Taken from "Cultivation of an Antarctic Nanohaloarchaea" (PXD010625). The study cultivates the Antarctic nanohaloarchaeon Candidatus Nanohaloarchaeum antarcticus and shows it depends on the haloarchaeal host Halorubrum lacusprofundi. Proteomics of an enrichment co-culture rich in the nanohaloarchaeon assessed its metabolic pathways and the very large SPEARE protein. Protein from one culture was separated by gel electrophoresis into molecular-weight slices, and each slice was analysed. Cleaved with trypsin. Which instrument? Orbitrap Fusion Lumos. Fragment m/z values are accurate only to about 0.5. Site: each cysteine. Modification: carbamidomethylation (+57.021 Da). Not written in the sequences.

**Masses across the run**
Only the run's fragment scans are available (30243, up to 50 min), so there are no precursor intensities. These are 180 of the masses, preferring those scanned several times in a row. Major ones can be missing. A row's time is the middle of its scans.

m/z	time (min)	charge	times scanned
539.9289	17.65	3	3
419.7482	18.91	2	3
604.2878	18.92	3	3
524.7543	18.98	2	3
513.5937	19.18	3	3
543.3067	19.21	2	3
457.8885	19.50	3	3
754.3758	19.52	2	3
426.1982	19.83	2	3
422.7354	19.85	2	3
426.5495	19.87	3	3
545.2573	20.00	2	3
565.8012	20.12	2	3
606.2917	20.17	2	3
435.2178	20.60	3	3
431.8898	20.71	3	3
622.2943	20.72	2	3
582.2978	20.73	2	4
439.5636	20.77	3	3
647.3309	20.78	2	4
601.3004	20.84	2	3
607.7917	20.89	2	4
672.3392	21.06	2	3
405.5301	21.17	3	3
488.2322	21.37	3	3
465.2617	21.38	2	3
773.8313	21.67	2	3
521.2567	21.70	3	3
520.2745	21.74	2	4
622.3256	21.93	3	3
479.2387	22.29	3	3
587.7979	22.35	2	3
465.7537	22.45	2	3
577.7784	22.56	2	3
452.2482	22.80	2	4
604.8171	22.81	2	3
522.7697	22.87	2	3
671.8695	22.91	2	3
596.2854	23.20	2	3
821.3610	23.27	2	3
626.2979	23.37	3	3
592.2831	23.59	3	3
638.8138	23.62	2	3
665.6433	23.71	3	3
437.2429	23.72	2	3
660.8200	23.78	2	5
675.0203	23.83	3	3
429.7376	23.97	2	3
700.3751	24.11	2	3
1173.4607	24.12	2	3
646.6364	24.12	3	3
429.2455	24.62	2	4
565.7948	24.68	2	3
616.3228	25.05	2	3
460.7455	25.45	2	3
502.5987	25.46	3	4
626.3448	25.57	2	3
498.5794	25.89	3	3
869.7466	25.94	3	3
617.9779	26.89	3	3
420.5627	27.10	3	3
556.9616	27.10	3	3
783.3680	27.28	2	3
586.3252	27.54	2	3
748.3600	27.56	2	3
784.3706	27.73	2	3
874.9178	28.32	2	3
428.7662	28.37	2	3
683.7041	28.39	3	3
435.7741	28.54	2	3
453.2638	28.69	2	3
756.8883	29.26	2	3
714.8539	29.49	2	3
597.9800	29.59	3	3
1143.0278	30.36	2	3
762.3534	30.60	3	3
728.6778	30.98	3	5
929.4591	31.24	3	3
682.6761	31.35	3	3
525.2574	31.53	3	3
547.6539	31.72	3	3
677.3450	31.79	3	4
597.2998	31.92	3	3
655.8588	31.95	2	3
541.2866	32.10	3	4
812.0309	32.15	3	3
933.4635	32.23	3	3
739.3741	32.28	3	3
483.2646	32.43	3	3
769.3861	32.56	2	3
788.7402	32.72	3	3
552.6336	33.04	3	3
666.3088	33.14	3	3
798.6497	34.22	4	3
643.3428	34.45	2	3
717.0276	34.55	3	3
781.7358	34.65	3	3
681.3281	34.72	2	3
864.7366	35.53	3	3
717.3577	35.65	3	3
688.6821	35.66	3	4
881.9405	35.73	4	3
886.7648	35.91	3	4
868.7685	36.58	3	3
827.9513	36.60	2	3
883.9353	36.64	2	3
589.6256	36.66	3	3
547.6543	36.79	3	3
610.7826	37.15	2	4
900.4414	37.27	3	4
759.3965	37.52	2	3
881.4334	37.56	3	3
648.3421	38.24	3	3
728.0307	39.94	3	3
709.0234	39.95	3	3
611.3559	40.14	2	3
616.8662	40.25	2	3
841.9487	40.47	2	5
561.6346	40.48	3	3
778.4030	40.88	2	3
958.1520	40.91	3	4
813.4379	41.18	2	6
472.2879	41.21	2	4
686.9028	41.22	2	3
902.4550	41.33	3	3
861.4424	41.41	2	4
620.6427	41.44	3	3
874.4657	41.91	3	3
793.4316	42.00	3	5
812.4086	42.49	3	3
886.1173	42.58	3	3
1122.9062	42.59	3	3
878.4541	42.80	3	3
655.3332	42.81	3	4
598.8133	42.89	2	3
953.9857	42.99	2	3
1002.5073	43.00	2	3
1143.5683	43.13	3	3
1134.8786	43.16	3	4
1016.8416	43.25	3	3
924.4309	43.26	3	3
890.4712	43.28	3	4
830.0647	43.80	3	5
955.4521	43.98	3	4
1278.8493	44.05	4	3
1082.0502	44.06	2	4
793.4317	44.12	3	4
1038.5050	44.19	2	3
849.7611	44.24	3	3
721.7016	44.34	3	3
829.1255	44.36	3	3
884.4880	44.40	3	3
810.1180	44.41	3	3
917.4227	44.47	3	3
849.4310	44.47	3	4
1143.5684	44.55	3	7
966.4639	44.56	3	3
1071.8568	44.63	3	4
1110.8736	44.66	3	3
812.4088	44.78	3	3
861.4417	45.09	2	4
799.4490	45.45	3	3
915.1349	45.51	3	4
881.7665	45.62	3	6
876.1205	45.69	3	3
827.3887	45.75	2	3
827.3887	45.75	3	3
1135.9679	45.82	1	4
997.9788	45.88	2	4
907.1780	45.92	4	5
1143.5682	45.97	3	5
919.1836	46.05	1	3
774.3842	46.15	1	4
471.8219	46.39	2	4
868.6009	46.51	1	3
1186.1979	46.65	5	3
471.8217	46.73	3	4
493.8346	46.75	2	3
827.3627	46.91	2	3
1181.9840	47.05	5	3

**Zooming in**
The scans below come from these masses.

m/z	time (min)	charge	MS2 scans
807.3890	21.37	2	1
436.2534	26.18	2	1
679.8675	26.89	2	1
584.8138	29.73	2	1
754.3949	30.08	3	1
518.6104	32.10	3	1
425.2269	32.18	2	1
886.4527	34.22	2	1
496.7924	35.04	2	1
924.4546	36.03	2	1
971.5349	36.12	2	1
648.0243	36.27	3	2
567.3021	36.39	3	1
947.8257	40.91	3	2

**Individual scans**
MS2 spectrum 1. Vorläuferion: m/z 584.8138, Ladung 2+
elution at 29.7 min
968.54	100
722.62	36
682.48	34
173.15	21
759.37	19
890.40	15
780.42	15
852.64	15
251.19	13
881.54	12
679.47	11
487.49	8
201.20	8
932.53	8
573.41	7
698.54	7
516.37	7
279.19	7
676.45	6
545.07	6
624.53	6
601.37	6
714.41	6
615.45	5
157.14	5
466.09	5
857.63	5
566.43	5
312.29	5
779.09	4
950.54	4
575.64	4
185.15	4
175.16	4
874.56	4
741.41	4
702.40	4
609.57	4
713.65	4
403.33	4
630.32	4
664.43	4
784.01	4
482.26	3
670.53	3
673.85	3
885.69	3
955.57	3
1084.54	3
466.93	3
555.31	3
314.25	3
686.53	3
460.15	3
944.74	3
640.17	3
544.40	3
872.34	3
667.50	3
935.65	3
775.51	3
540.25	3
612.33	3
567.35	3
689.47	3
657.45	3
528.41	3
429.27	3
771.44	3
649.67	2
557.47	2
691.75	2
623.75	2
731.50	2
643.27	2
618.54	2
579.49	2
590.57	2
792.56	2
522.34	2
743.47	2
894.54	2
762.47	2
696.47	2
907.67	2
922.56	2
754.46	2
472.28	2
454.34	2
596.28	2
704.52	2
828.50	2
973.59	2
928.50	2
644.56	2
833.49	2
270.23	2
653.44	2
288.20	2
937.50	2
Interpreted peaks: {"175.16": "y1 +R", "403.33": "y3 +ID", "516.37": "y4 +L", "679.47": "y5 +Y", "780.42": "y6 +T", "881.54": "y7 +T", "968.54": "y8 +S", "201.20": "b2 +TV", "288.20": "b3 +S", "653.44": "b6 +TTY", "157.14": "y1-H2O", "762.47": "y6-H2O", "950.54": "y8-H2O", "270.23": "b3-H2O", "472.28": "b5-H2O", "173.15": "a2"}
Rank 1: TVSTTYLIDR
Probability: 99%

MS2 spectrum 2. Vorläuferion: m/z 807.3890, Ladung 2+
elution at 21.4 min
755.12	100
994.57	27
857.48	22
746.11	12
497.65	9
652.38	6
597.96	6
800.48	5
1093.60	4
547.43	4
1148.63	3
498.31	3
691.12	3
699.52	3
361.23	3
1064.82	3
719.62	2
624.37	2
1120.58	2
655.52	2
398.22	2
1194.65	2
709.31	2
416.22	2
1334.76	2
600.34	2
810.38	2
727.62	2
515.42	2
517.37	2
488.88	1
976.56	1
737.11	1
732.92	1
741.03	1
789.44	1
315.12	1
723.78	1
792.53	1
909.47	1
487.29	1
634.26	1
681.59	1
Interpreted peaks: nothing assigned
Rank 1: unidentified

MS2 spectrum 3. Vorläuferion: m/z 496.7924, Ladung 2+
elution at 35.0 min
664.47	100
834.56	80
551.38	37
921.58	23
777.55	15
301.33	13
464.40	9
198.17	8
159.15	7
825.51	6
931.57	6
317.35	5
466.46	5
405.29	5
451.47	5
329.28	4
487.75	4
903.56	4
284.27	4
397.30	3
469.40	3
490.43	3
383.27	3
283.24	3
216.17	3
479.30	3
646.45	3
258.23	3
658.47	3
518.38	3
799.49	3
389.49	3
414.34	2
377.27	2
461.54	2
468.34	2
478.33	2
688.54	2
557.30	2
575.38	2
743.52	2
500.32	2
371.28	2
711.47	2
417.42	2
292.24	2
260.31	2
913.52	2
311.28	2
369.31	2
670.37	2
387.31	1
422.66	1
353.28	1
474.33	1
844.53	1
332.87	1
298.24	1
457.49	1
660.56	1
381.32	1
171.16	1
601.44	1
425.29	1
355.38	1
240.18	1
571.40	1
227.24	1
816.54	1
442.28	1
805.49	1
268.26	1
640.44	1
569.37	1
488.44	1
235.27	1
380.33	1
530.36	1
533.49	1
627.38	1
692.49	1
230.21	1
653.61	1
Interpreted peaks: {"317.35": "y3 +GIK", "464.40": "y4 +F", "551.38": "y5 +S", "664.47": "y6 +L", "777.55": "y7 +I", "389.49": "y7(2+)", "834.56": "y8 +G", "921.58": "y9 +S", "159.15": "b2 +AS", "216.17": "b3 +G", "329.28": "b4 +I", "646.45": "y6-H2O", "903.56": "y9-H2O", "198.17": "b3-H2O", "658.47": "b7-H2O", "301.33": "a4", "414.34": "a5"}
Rank 1: ASGILSFGIK
Probability: 99%

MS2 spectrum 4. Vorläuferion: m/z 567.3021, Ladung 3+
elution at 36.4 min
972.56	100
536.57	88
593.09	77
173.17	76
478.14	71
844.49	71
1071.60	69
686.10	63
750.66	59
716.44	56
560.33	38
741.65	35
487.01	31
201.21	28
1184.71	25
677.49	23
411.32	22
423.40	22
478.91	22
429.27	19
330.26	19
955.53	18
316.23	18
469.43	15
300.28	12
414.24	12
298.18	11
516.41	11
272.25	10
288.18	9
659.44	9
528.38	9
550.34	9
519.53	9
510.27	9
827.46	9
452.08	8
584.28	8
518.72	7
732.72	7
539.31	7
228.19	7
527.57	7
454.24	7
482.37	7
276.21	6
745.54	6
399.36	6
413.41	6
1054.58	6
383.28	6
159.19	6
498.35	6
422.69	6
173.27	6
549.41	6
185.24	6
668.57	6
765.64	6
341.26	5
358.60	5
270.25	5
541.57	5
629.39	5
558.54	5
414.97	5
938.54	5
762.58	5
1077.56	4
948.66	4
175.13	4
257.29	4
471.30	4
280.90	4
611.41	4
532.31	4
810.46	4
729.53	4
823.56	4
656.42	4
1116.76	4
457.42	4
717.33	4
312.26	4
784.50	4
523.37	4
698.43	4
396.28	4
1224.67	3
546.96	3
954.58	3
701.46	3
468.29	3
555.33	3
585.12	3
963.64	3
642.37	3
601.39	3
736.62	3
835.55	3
Interpreted peaks: {"175.13": "y1 +R", "276.21": "y2 +T", "560.33": "y4 +HF", "659.44": "y5 +V", "716.44": "y6 +G", "844.49": "y7 +Q", "972.56": "y8 +Q", "487.01": "y8(2+)", "1071.60": "y9 +V", "536.57": "y9(2+)", "1184.71": "y10 +L", "593.09": "y10(2+)", "686.10": "y11(2+) +W", "750.66": "y12(2+) +E", "201.21": "b2 +SI", "330.26": "b3 +E", "516.41": "b4 +W", "629.39": "b5 +L", "642.37": "y5-NH3", "698.43": "y6-H2O", "827.46": "y7-NH3", "954.58": "y8-H2O", "955.53": "y8-NH3", "611.41": "b5-H2O", "173.17": "a2", "159.19": "Imm-W", "717.33": "y6 isotope"}
Rank 1: SIEWLVQQGVHFTR
Probability: 99%

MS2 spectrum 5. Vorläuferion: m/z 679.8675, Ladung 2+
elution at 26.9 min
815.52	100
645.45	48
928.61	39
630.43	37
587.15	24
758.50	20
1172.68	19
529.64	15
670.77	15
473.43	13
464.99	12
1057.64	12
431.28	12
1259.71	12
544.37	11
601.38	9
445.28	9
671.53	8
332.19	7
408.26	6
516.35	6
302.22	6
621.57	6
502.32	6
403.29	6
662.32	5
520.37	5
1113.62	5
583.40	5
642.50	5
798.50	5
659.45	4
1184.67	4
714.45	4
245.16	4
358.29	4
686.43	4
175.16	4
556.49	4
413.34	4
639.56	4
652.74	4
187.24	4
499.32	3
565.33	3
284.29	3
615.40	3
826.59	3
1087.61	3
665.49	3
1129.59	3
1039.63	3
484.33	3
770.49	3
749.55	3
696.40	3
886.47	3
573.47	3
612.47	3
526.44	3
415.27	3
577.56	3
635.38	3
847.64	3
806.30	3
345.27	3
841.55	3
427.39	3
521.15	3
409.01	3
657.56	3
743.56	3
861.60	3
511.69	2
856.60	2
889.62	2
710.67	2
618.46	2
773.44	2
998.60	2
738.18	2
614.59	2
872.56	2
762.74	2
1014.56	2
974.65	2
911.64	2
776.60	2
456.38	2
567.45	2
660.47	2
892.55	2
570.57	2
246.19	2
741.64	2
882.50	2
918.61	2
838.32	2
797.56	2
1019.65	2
Interpreted peaks: {"175.16": "y1 +R", "246.19": "y2 +A", "345.27": "y3 +V", "473.43": "y4 +K", "645.45": "y6 +GD", "758.50": "y7 +I", "815.52": "y8 +G", "928.61": "y9 +L", "464.99": "y9(2+)", "1057.64": "y10 +E", "529.64": "y10(2+)", "1172.68": "y11 +D", "587.15": "y11(2+)", "1259.71": "y12 +S", "630.43": "y12(2+)", "187.24": "b2 +VS", "302.22": "b3 +D", "431.28": "b4 +E", "544.37": "b5 +L", "601.38": "b6 +G", "714.45": "b7 +I", "886.47": "b9 +GD", "1014.56": "b10 +K", "1113.62": "b11 +V", "1184.67": "b12 +A", "797.56": "y8-H2O", "798.50": "y8-NH3", "911.64": "y9-NH3", "1039.63": "y10-H2O", "583.40": "b6-H2O", "696.40": "b7-H2O", "403.29": "a4", "516.35": "a5", "686.43": "a7", "670.77": "precursor-H2O(2+)"}
Rank 1: VSDELGIGDKVAR
Probability: 99%

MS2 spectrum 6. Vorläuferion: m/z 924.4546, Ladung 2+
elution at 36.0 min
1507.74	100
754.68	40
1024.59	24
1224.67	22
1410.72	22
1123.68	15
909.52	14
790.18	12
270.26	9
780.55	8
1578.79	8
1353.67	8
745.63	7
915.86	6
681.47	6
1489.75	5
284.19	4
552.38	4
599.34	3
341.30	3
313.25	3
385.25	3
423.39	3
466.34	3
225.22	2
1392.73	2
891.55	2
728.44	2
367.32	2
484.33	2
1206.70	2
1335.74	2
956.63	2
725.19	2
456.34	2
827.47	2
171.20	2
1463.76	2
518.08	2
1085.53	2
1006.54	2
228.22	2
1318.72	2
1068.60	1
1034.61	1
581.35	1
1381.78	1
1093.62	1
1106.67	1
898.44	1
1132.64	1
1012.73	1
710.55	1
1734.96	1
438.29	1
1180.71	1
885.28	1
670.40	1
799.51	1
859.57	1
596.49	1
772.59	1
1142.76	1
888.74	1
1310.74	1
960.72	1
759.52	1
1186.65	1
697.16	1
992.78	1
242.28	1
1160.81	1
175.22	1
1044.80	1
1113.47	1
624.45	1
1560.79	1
Interpreted peaks: {"175.22": "y1 +R", "423.39": "y3 +TF", "552.38": "y4 +E", "681.47": "y5 +E", "780.55": "y6 +V", "909.52": "y7 +E", "1024.59": "y8 +D", "1123.68": "y9 +V", "1224.67": "y10 +T", "1353.67": "y11 +E", "1410.72": "y12 +G", "1507.74": "y13 +P", "754.68": "y13(2+)", "1578.79": "y14 +A", "790.18": "y14(2+)", "270.26": "b3 +IGV", "341.30": "b4 +A", "1068.60": "b11", "891.55": "y7-H2O", "1206.70": "y10-H2O", "1335.74": "y11-H2O", "1392.73": "y12-H2O", "1489.75": "y13-H2O", "745.63": "y13-H2O(2+)", "313.25": "a4"}
Rank 1: IGVAPGETVDEVEETFR
Probability: 99%

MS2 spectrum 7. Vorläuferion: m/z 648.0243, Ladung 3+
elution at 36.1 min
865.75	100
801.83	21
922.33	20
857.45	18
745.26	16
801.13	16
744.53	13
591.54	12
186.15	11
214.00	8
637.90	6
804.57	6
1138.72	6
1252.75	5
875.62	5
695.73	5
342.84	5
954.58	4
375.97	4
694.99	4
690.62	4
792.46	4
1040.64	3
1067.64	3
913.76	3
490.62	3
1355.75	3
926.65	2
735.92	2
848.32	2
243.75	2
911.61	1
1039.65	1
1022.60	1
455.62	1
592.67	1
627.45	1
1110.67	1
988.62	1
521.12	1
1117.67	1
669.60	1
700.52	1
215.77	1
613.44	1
Interpreted peaks: {"591.54": "y5", "690.62": "y6 +V", "804.57": "y7 +N", "875.62": "y8 +A", "988.62": "y9 +L", "1117.67": "y10 +E", "694.99": "y12(2+) +DR", "744.53": "y13(2+) +V", "801.13": "y14(2+) +I", "865.75": "y15(2+) +E", "922.33": "y16(2+) +L", "954.58": "b8", "1067.64": "b9 +L", "1138.72": "b10 +A", "1252.75": "b11 +N", "592.67": "y5 isotope"}
Rank 1: VLEIVDRELANVTDVTR
Probability: 99%

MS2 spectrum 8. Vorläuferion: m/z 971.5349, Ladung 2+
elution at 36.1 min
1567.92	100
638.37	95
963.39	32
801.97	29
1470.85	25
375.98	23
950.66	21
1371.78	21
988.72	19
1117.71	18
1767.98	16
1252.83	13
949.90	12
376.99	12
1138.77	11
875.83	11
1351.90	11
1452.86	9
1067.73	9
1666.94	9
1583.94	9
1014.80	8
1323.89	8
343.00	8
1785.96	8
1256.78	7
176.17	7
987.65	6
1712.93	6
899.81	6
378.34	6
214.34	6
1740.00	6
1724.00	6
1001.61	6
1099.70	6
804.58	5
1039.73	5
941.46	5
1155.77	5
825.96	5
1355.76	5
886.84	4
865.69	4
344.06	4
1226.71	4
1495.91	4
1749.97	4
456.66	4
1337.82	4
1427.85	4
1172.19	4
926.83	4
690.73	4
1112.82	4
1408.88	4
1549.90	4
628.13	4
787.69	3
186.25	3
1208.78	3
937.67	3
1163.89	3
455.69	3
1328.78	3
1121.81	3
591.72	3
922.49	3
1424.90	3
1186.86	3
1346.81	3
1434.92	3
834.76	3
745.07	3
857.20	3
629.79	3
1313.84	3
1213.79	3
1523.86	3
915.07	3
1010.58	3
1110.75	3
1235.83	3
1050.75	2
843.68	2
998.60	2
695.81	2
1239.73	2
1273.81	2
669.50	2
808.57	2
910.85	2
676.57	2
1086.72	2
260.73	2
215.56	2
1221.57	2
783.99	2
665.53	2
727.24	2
The same neutral mass as scan 7, in a different charge state and at about the same time. The peaks in common include scan 7's b9, b10, b11, y7, y9, y10 and y15(2+).
Interpreted peaks: {"804.58": "y7", "988.72": "y9 +LA", "1117.71": "y10 +E", "1273.81": "y11 +R", "865.69": "y15(2+)", "669.50": "b6", "1067.73": "b9 +REL", "1138.77": "b10 +A", "1252.83": "b11 +N", "1351.90": "b12 +V", "1452.86": "b13 +T", "1567.92": "b14 +D", "1666.94": "b15 +V", "1767.98": "b16 +T", "1099.70": "y10-H2O", "1256.78": "y11-NH3", "1371.78": "y12-NH3", "1470.85": "y13-NH3", "1583.94": "y14-NH3", "1712.93": "y15-NH3", "808.57": "b7-NH3", "937.67": "b8-NH3", "1050.75": "b9-NH3", "1121.81": "b10-NH3", "1235.83": "b11-NH3", "1434.92": "b13-H2O", "1549.90": "b14-H2O", "1749.97": "b16-H2O", "1039.73": "a9", "1110.75": "a10", "1323.89": "a12", "1424.90": "a13"}
Rank 1: VLEIVDRELANVTDVTR
Probability: 99%

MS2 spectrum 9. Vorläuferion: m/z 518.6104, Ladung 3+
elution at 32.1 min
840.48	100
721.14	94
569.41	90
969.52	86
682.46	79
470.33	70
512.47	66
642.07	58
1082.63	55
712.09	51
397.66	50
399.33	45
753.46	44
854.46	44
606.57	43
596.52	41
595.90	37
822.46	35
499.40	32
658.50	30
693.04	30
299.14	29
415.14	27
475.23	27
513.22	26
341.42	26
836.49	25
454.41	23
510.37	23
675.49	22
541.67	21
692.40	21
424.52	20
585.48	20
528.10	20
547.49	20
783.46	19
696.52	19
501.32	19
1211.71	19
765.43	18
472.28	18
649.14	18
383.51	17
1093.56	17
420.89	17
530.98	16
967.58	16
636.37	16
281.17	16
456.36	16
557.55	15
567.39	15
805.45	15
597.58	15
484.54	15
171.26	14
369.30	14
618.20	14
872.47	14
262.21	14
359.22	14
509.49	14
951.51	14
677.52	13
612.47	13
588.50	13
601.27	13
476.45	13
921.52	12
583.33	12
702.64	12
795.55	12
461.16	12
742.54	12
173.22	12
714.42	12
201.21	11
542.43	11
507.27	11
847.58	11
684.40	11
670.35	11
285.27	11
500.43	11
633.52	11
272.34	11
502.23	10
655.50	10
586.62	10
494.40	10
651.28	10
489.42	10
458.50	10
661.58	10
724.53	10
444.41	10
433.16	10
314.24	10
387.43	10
Interpreted peaks: nothing assigned
Rank 1: unassigned

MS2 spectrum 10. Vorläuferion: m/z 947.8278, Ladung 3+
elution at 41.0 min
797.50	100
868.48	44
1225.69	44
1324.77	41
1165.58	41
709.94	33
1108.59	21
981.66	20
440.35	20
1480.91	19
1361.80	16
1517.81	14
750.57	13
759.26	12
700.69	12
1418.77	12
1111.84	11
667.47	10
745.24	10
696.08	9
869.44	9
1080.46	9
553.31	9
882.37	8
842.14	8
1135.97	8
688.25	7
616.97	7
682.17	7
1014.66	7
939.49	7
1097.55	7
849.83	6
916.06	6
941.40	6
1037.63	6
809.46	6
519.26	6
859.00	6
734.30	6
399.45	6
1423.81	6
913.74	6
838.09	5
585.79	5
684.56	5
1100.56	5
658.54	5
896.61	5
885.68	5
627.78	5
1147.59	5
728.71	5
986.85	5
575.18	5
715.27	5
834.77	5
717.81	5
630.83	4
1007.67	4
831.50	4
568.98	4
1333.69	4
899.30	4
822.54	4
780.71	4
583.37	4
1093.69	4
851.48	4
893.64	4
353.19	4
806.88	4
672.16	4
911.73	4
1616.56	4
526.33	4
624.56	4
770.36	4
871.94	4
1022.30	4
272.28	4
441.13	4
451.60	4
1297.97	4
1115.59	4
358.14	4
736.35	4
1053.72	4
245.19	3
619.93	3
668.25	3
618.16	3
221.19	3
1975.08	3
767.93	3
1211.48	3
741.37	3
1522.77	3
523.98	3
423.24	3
Interpreted peaks: nothing assigned
Rank 1: no peptide assigned

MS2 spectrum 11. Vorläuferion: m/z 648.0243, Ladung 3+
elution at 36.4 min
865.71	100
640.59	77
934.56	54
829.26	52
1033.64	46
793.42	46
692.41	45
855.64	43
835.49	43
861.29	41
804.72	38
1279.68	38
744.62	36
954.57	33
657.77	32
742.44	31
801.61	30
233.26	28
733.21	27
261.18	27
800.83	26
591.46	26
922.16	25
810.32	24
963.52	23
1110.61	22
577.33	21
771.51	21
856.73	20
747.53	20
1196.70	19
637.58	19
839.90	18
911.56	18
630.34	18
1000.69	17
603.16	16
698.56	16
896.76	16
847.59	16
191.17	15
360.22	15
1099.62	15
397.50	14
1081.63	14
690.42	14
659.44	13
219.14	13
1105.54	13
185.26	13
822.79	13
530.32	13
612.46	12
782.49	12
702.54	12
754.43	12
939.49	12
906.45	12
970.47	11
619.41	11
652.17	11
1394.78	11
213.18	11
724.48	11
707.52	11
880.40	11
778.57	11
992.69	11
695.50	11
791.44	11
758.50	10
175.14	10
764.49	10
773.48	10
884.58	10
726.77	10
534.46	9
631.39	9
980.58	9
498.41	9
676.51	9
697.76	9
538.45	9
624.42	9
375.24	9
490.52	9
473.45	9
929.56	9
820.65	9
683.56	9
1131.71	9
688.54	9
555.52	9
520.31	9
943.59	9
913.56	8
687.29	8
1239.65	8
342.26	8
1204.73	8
Same precursor as scan 7 and at about the same time. Recurring here: that scan's b8, y5, y6, y7, y13(2+), y15(2+) and y16(2+).
Interpreted peaks: {"175.14": "y1 +R", "375.24": "y3 +VT", "490.52": "y4 +D", "591.46": "y5 +T", "690.42": "y6 +V", "804.72": "y7 +N", "637.58": "y11(2+)", "744.62": "y13(2+) +VD", "865.71": "y15(2+) +EI", "922.16": "y16(2+) +L", "213.18": "b2 +VL", "342.26": "b3 +E", "954.57": "b8", "676.51": "b12(2+)", "884.58": "b16(2+)", "185.26": "a2", "534.46": "b9(2+) or y14(3+)"}
Rank 1: VLEIVDRELANVTDVTR
Probability: 99%

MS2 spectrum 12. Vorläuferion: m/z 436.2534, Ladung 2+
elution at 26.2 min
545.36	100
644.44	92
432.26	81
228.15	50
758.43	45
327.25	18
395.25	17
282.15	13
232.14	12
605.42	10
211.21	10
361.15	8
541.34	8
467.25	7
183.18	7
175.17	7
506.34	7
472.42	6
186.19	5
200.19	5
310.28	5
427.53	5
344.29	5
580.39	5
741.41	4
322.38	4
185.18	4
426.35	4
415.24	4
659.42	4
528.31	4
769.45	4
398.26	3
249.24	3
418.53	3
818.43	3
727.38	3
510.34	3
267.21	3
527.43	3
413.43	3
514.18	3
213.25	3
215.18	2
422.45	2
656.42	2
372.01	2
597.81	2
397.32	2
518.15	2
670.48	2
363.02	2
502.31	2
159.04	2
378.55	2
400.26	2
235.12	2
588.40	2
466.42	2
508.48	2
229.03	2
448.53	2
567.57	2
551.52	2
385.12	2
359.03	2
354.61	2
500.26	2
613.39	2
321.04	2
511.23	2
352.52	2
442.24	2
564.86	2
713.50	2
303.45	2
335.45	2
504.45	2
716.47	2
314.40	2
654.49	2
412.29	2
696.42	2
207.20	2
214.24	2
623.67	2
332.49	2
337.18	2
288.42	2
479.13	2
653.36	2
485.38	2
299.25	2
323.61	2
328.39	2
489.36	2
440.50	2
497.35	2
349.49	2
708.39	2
Interpreted peaks: {"175.17": "y1 +R", "232.14": "y2 +G", "361.15": "y3 +E", "432.26": "y4 +A", "545.36": "y5 +L", "644.44": "y6 +V", "758.43": "y7 +N", "228.15": "b2 +LN", "327.25": "b3 +V", "215.18": "y2-NH3", "415.24": "y4-NH3", "527.43": "y5-H2O", "528.31": "y5-NH3", "741.41": "y7-NH3", "211.21": "b2-NH3", "310.28": "b3-NH3", "200.19": "a2"}
Rank 1: LNVLAEGR
Probability: 85%
Close rivals: LNVIAEGR, 15%
The I/L forms fit the peaks equally well.

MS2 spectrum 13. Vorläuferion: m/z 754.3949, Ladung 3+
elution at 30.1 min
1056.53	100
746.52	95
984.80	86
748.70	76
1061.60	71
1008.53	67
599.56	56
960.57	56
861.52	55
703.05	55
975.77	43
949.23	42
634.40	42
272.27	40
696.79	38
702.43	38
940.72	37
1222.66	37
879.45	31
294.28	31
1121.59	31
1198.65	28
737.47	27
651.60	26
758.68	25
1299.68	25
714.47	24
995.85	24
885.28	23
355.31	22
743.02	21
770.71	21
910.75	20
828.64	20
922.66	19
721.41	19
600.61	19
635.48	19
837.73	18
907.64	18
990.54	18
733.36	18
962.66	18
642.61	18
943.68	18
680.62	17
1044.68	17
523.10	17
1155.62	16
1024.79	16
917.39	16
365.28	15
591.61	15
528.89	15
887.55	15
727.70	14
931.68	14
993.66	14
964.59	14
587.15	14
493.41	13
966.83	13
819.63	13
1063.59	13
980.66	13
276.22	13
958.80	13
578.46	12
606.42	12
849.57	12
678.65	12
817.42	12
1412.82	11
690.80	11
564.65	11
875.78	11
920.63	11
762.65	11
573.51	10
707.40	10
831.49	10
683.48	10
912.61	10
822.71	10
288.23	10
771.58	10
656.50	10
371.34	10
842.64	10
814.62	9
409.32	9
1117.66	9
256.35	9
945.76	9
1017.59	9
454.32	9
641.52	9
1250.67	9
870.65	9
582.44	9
Interpreted peaks: {"272.27": "y2 +PR", "599.56": "y5 +PTE", "746.52": "y6 +F", "861.52": "y7 +D", "960.57": "y8 +V", "1061.60": "y9 +T", "1198.65": "y10 +H", "1299.68": "y11 +T", "1412.82": "y12 +L", "828.64": "y14(2+) +DK", "885.28": "y15(2+) +I", "949.23": "y16(2+) +Q", "984.80": "y17(2+) +A", "702.43": "y18(3+) +H", "294.28": "b3 +GVH", "365.28": "b4 +A", "493.41": "b5 +Q", "606.42": "b6 +I", "721.41": "b7 +D", "849.57": "b8 +K", "962.66": "b9 +L", "1063.59": "b10 +T", "651.60": "b12(2+) +HT", "758.68": "b14(2+) +VD", "995.85": "b18(2+)", "276.22": "b3-H2O", "642.61": "b12-H2O(2+)", "578.46": "a6", "748.70": "precursor-H2O(3+)", "600.61": "y5 isotope"}
Rank 1: GVHAQIDKLTHTVDFPTEPR
Probability: 99%

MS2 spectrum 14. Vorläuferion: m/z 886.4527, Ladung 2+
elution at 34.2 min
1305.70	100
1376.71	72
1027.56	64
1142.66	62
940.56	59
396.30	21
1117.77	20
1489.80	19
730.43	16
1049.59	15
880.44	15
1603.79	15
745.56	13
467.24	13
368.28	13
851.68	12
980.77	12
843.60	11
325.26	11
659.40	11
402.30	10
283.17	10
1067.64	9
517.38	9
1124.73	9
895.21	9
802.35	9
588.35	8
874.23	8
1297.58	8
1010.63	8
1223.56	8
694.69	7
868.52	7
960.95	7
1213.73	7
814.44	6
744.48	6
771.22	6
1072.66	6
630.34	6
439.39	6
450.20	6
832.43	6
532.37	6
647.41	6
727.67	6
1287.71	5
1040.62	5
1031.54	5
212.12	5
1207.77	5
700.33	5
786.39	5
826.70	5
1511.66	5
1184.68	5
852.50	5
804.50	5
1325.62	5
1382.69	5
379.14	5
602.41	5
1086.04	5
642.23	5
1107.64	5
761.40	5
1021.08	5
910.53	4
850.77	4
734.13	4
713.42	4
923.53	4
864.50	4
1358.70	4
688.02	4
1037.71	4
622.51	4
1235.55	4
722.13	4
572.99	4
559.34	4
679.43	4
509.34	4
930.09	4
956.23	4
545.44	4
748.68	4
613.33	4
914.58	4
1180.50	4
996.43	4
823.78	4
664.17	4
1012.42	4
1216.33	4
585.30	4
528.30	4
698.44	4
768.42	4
Interpreted peaks: {"402.30": "y3 +NLR", "517.38": "y4 +D", "588.35": "y5 +A", "659.40": "y6 +A", "730.43": "y7 +A", "843.60": "y8 +I", "940.56": "y9 +P", "1027.56": "y10 +S", "1142.66": "y11 +D", "1305.70": "y12 +Y", "1376.71": "y13 +A", "1489.80": "y14 +L", "1603.79": "y15 +N", "802.35": "y15(2+)", "283.17": "b3 +APN", "396.30": "b4 +L", "467.24": "b5 +A", "630.34": "b6 +Y", "832.43": "b8 +DS", "1184.68": "b12", "713.42": "y7-NH3", "923.53": "y9-NH3", "1010.63": "y10-NH3", "1287.71": "y12-H2O", "1358.70": "y13-H2O", "450.20": "b5-NH3", "613.33": "b6-NH3", "814.44": "b8-H2O", "368.28": "a4", "439.39": "a5", "602.41": "a6", "745.56": "y14(2+) or b7"}
Rank 1: APNLAYDSPIAAADNLR
Probability: 99%

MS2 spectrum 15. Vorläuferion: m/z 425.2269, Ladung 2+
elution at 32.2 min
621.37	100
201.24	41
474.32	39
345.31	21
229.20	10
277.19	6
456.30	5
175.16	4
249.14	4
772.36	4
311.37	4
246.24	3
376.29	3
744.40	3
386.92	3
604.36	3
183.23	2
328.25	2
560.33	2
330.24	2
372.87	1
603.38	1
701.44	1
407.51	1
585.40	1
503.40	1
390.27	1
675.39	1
Interpreted peaks: {"175.16": "y1 +R", "246.24": "y2 +A", "345.31": "y3 +V", "474.32": "y4 +E", "621.37": "y5 +F", "311.37": "y5(2+)", "229.20": "b2 +DL", "376.29": "b3 +F", "675.39": "b6 +EVA", "456.30": "y4-H2O", "603.38": "y5-H2O", "201.24": "a2"}
Rank 1: DLFEVAR
Probability: 99%

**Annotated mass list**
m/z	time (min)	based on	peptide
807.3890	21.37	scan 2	unassigned
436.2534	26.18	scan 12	LNVLAEGR
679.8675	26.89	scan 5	VSDELGIGDKVAR
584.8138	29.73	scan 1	TVSTTYLIDR
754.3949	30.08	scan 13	GVHAQIDKLTHTVDFPTEPR
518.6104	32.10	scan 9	unassigned
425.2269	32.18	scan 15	DLFEVAR
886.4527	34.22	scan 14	APNLAYDSPIAAADNLR
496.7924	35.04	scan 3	ASGILSFGIK
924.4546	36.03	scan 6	IGVAPGETVDEVEETFR
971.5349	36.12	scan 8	VLEIVDRELANVTDVTR
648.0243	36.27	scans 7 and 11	VLEIVDRELANVTDVTR
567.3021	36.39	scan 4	SIEWLVQQGVHFTR
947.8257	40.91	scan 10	unassigned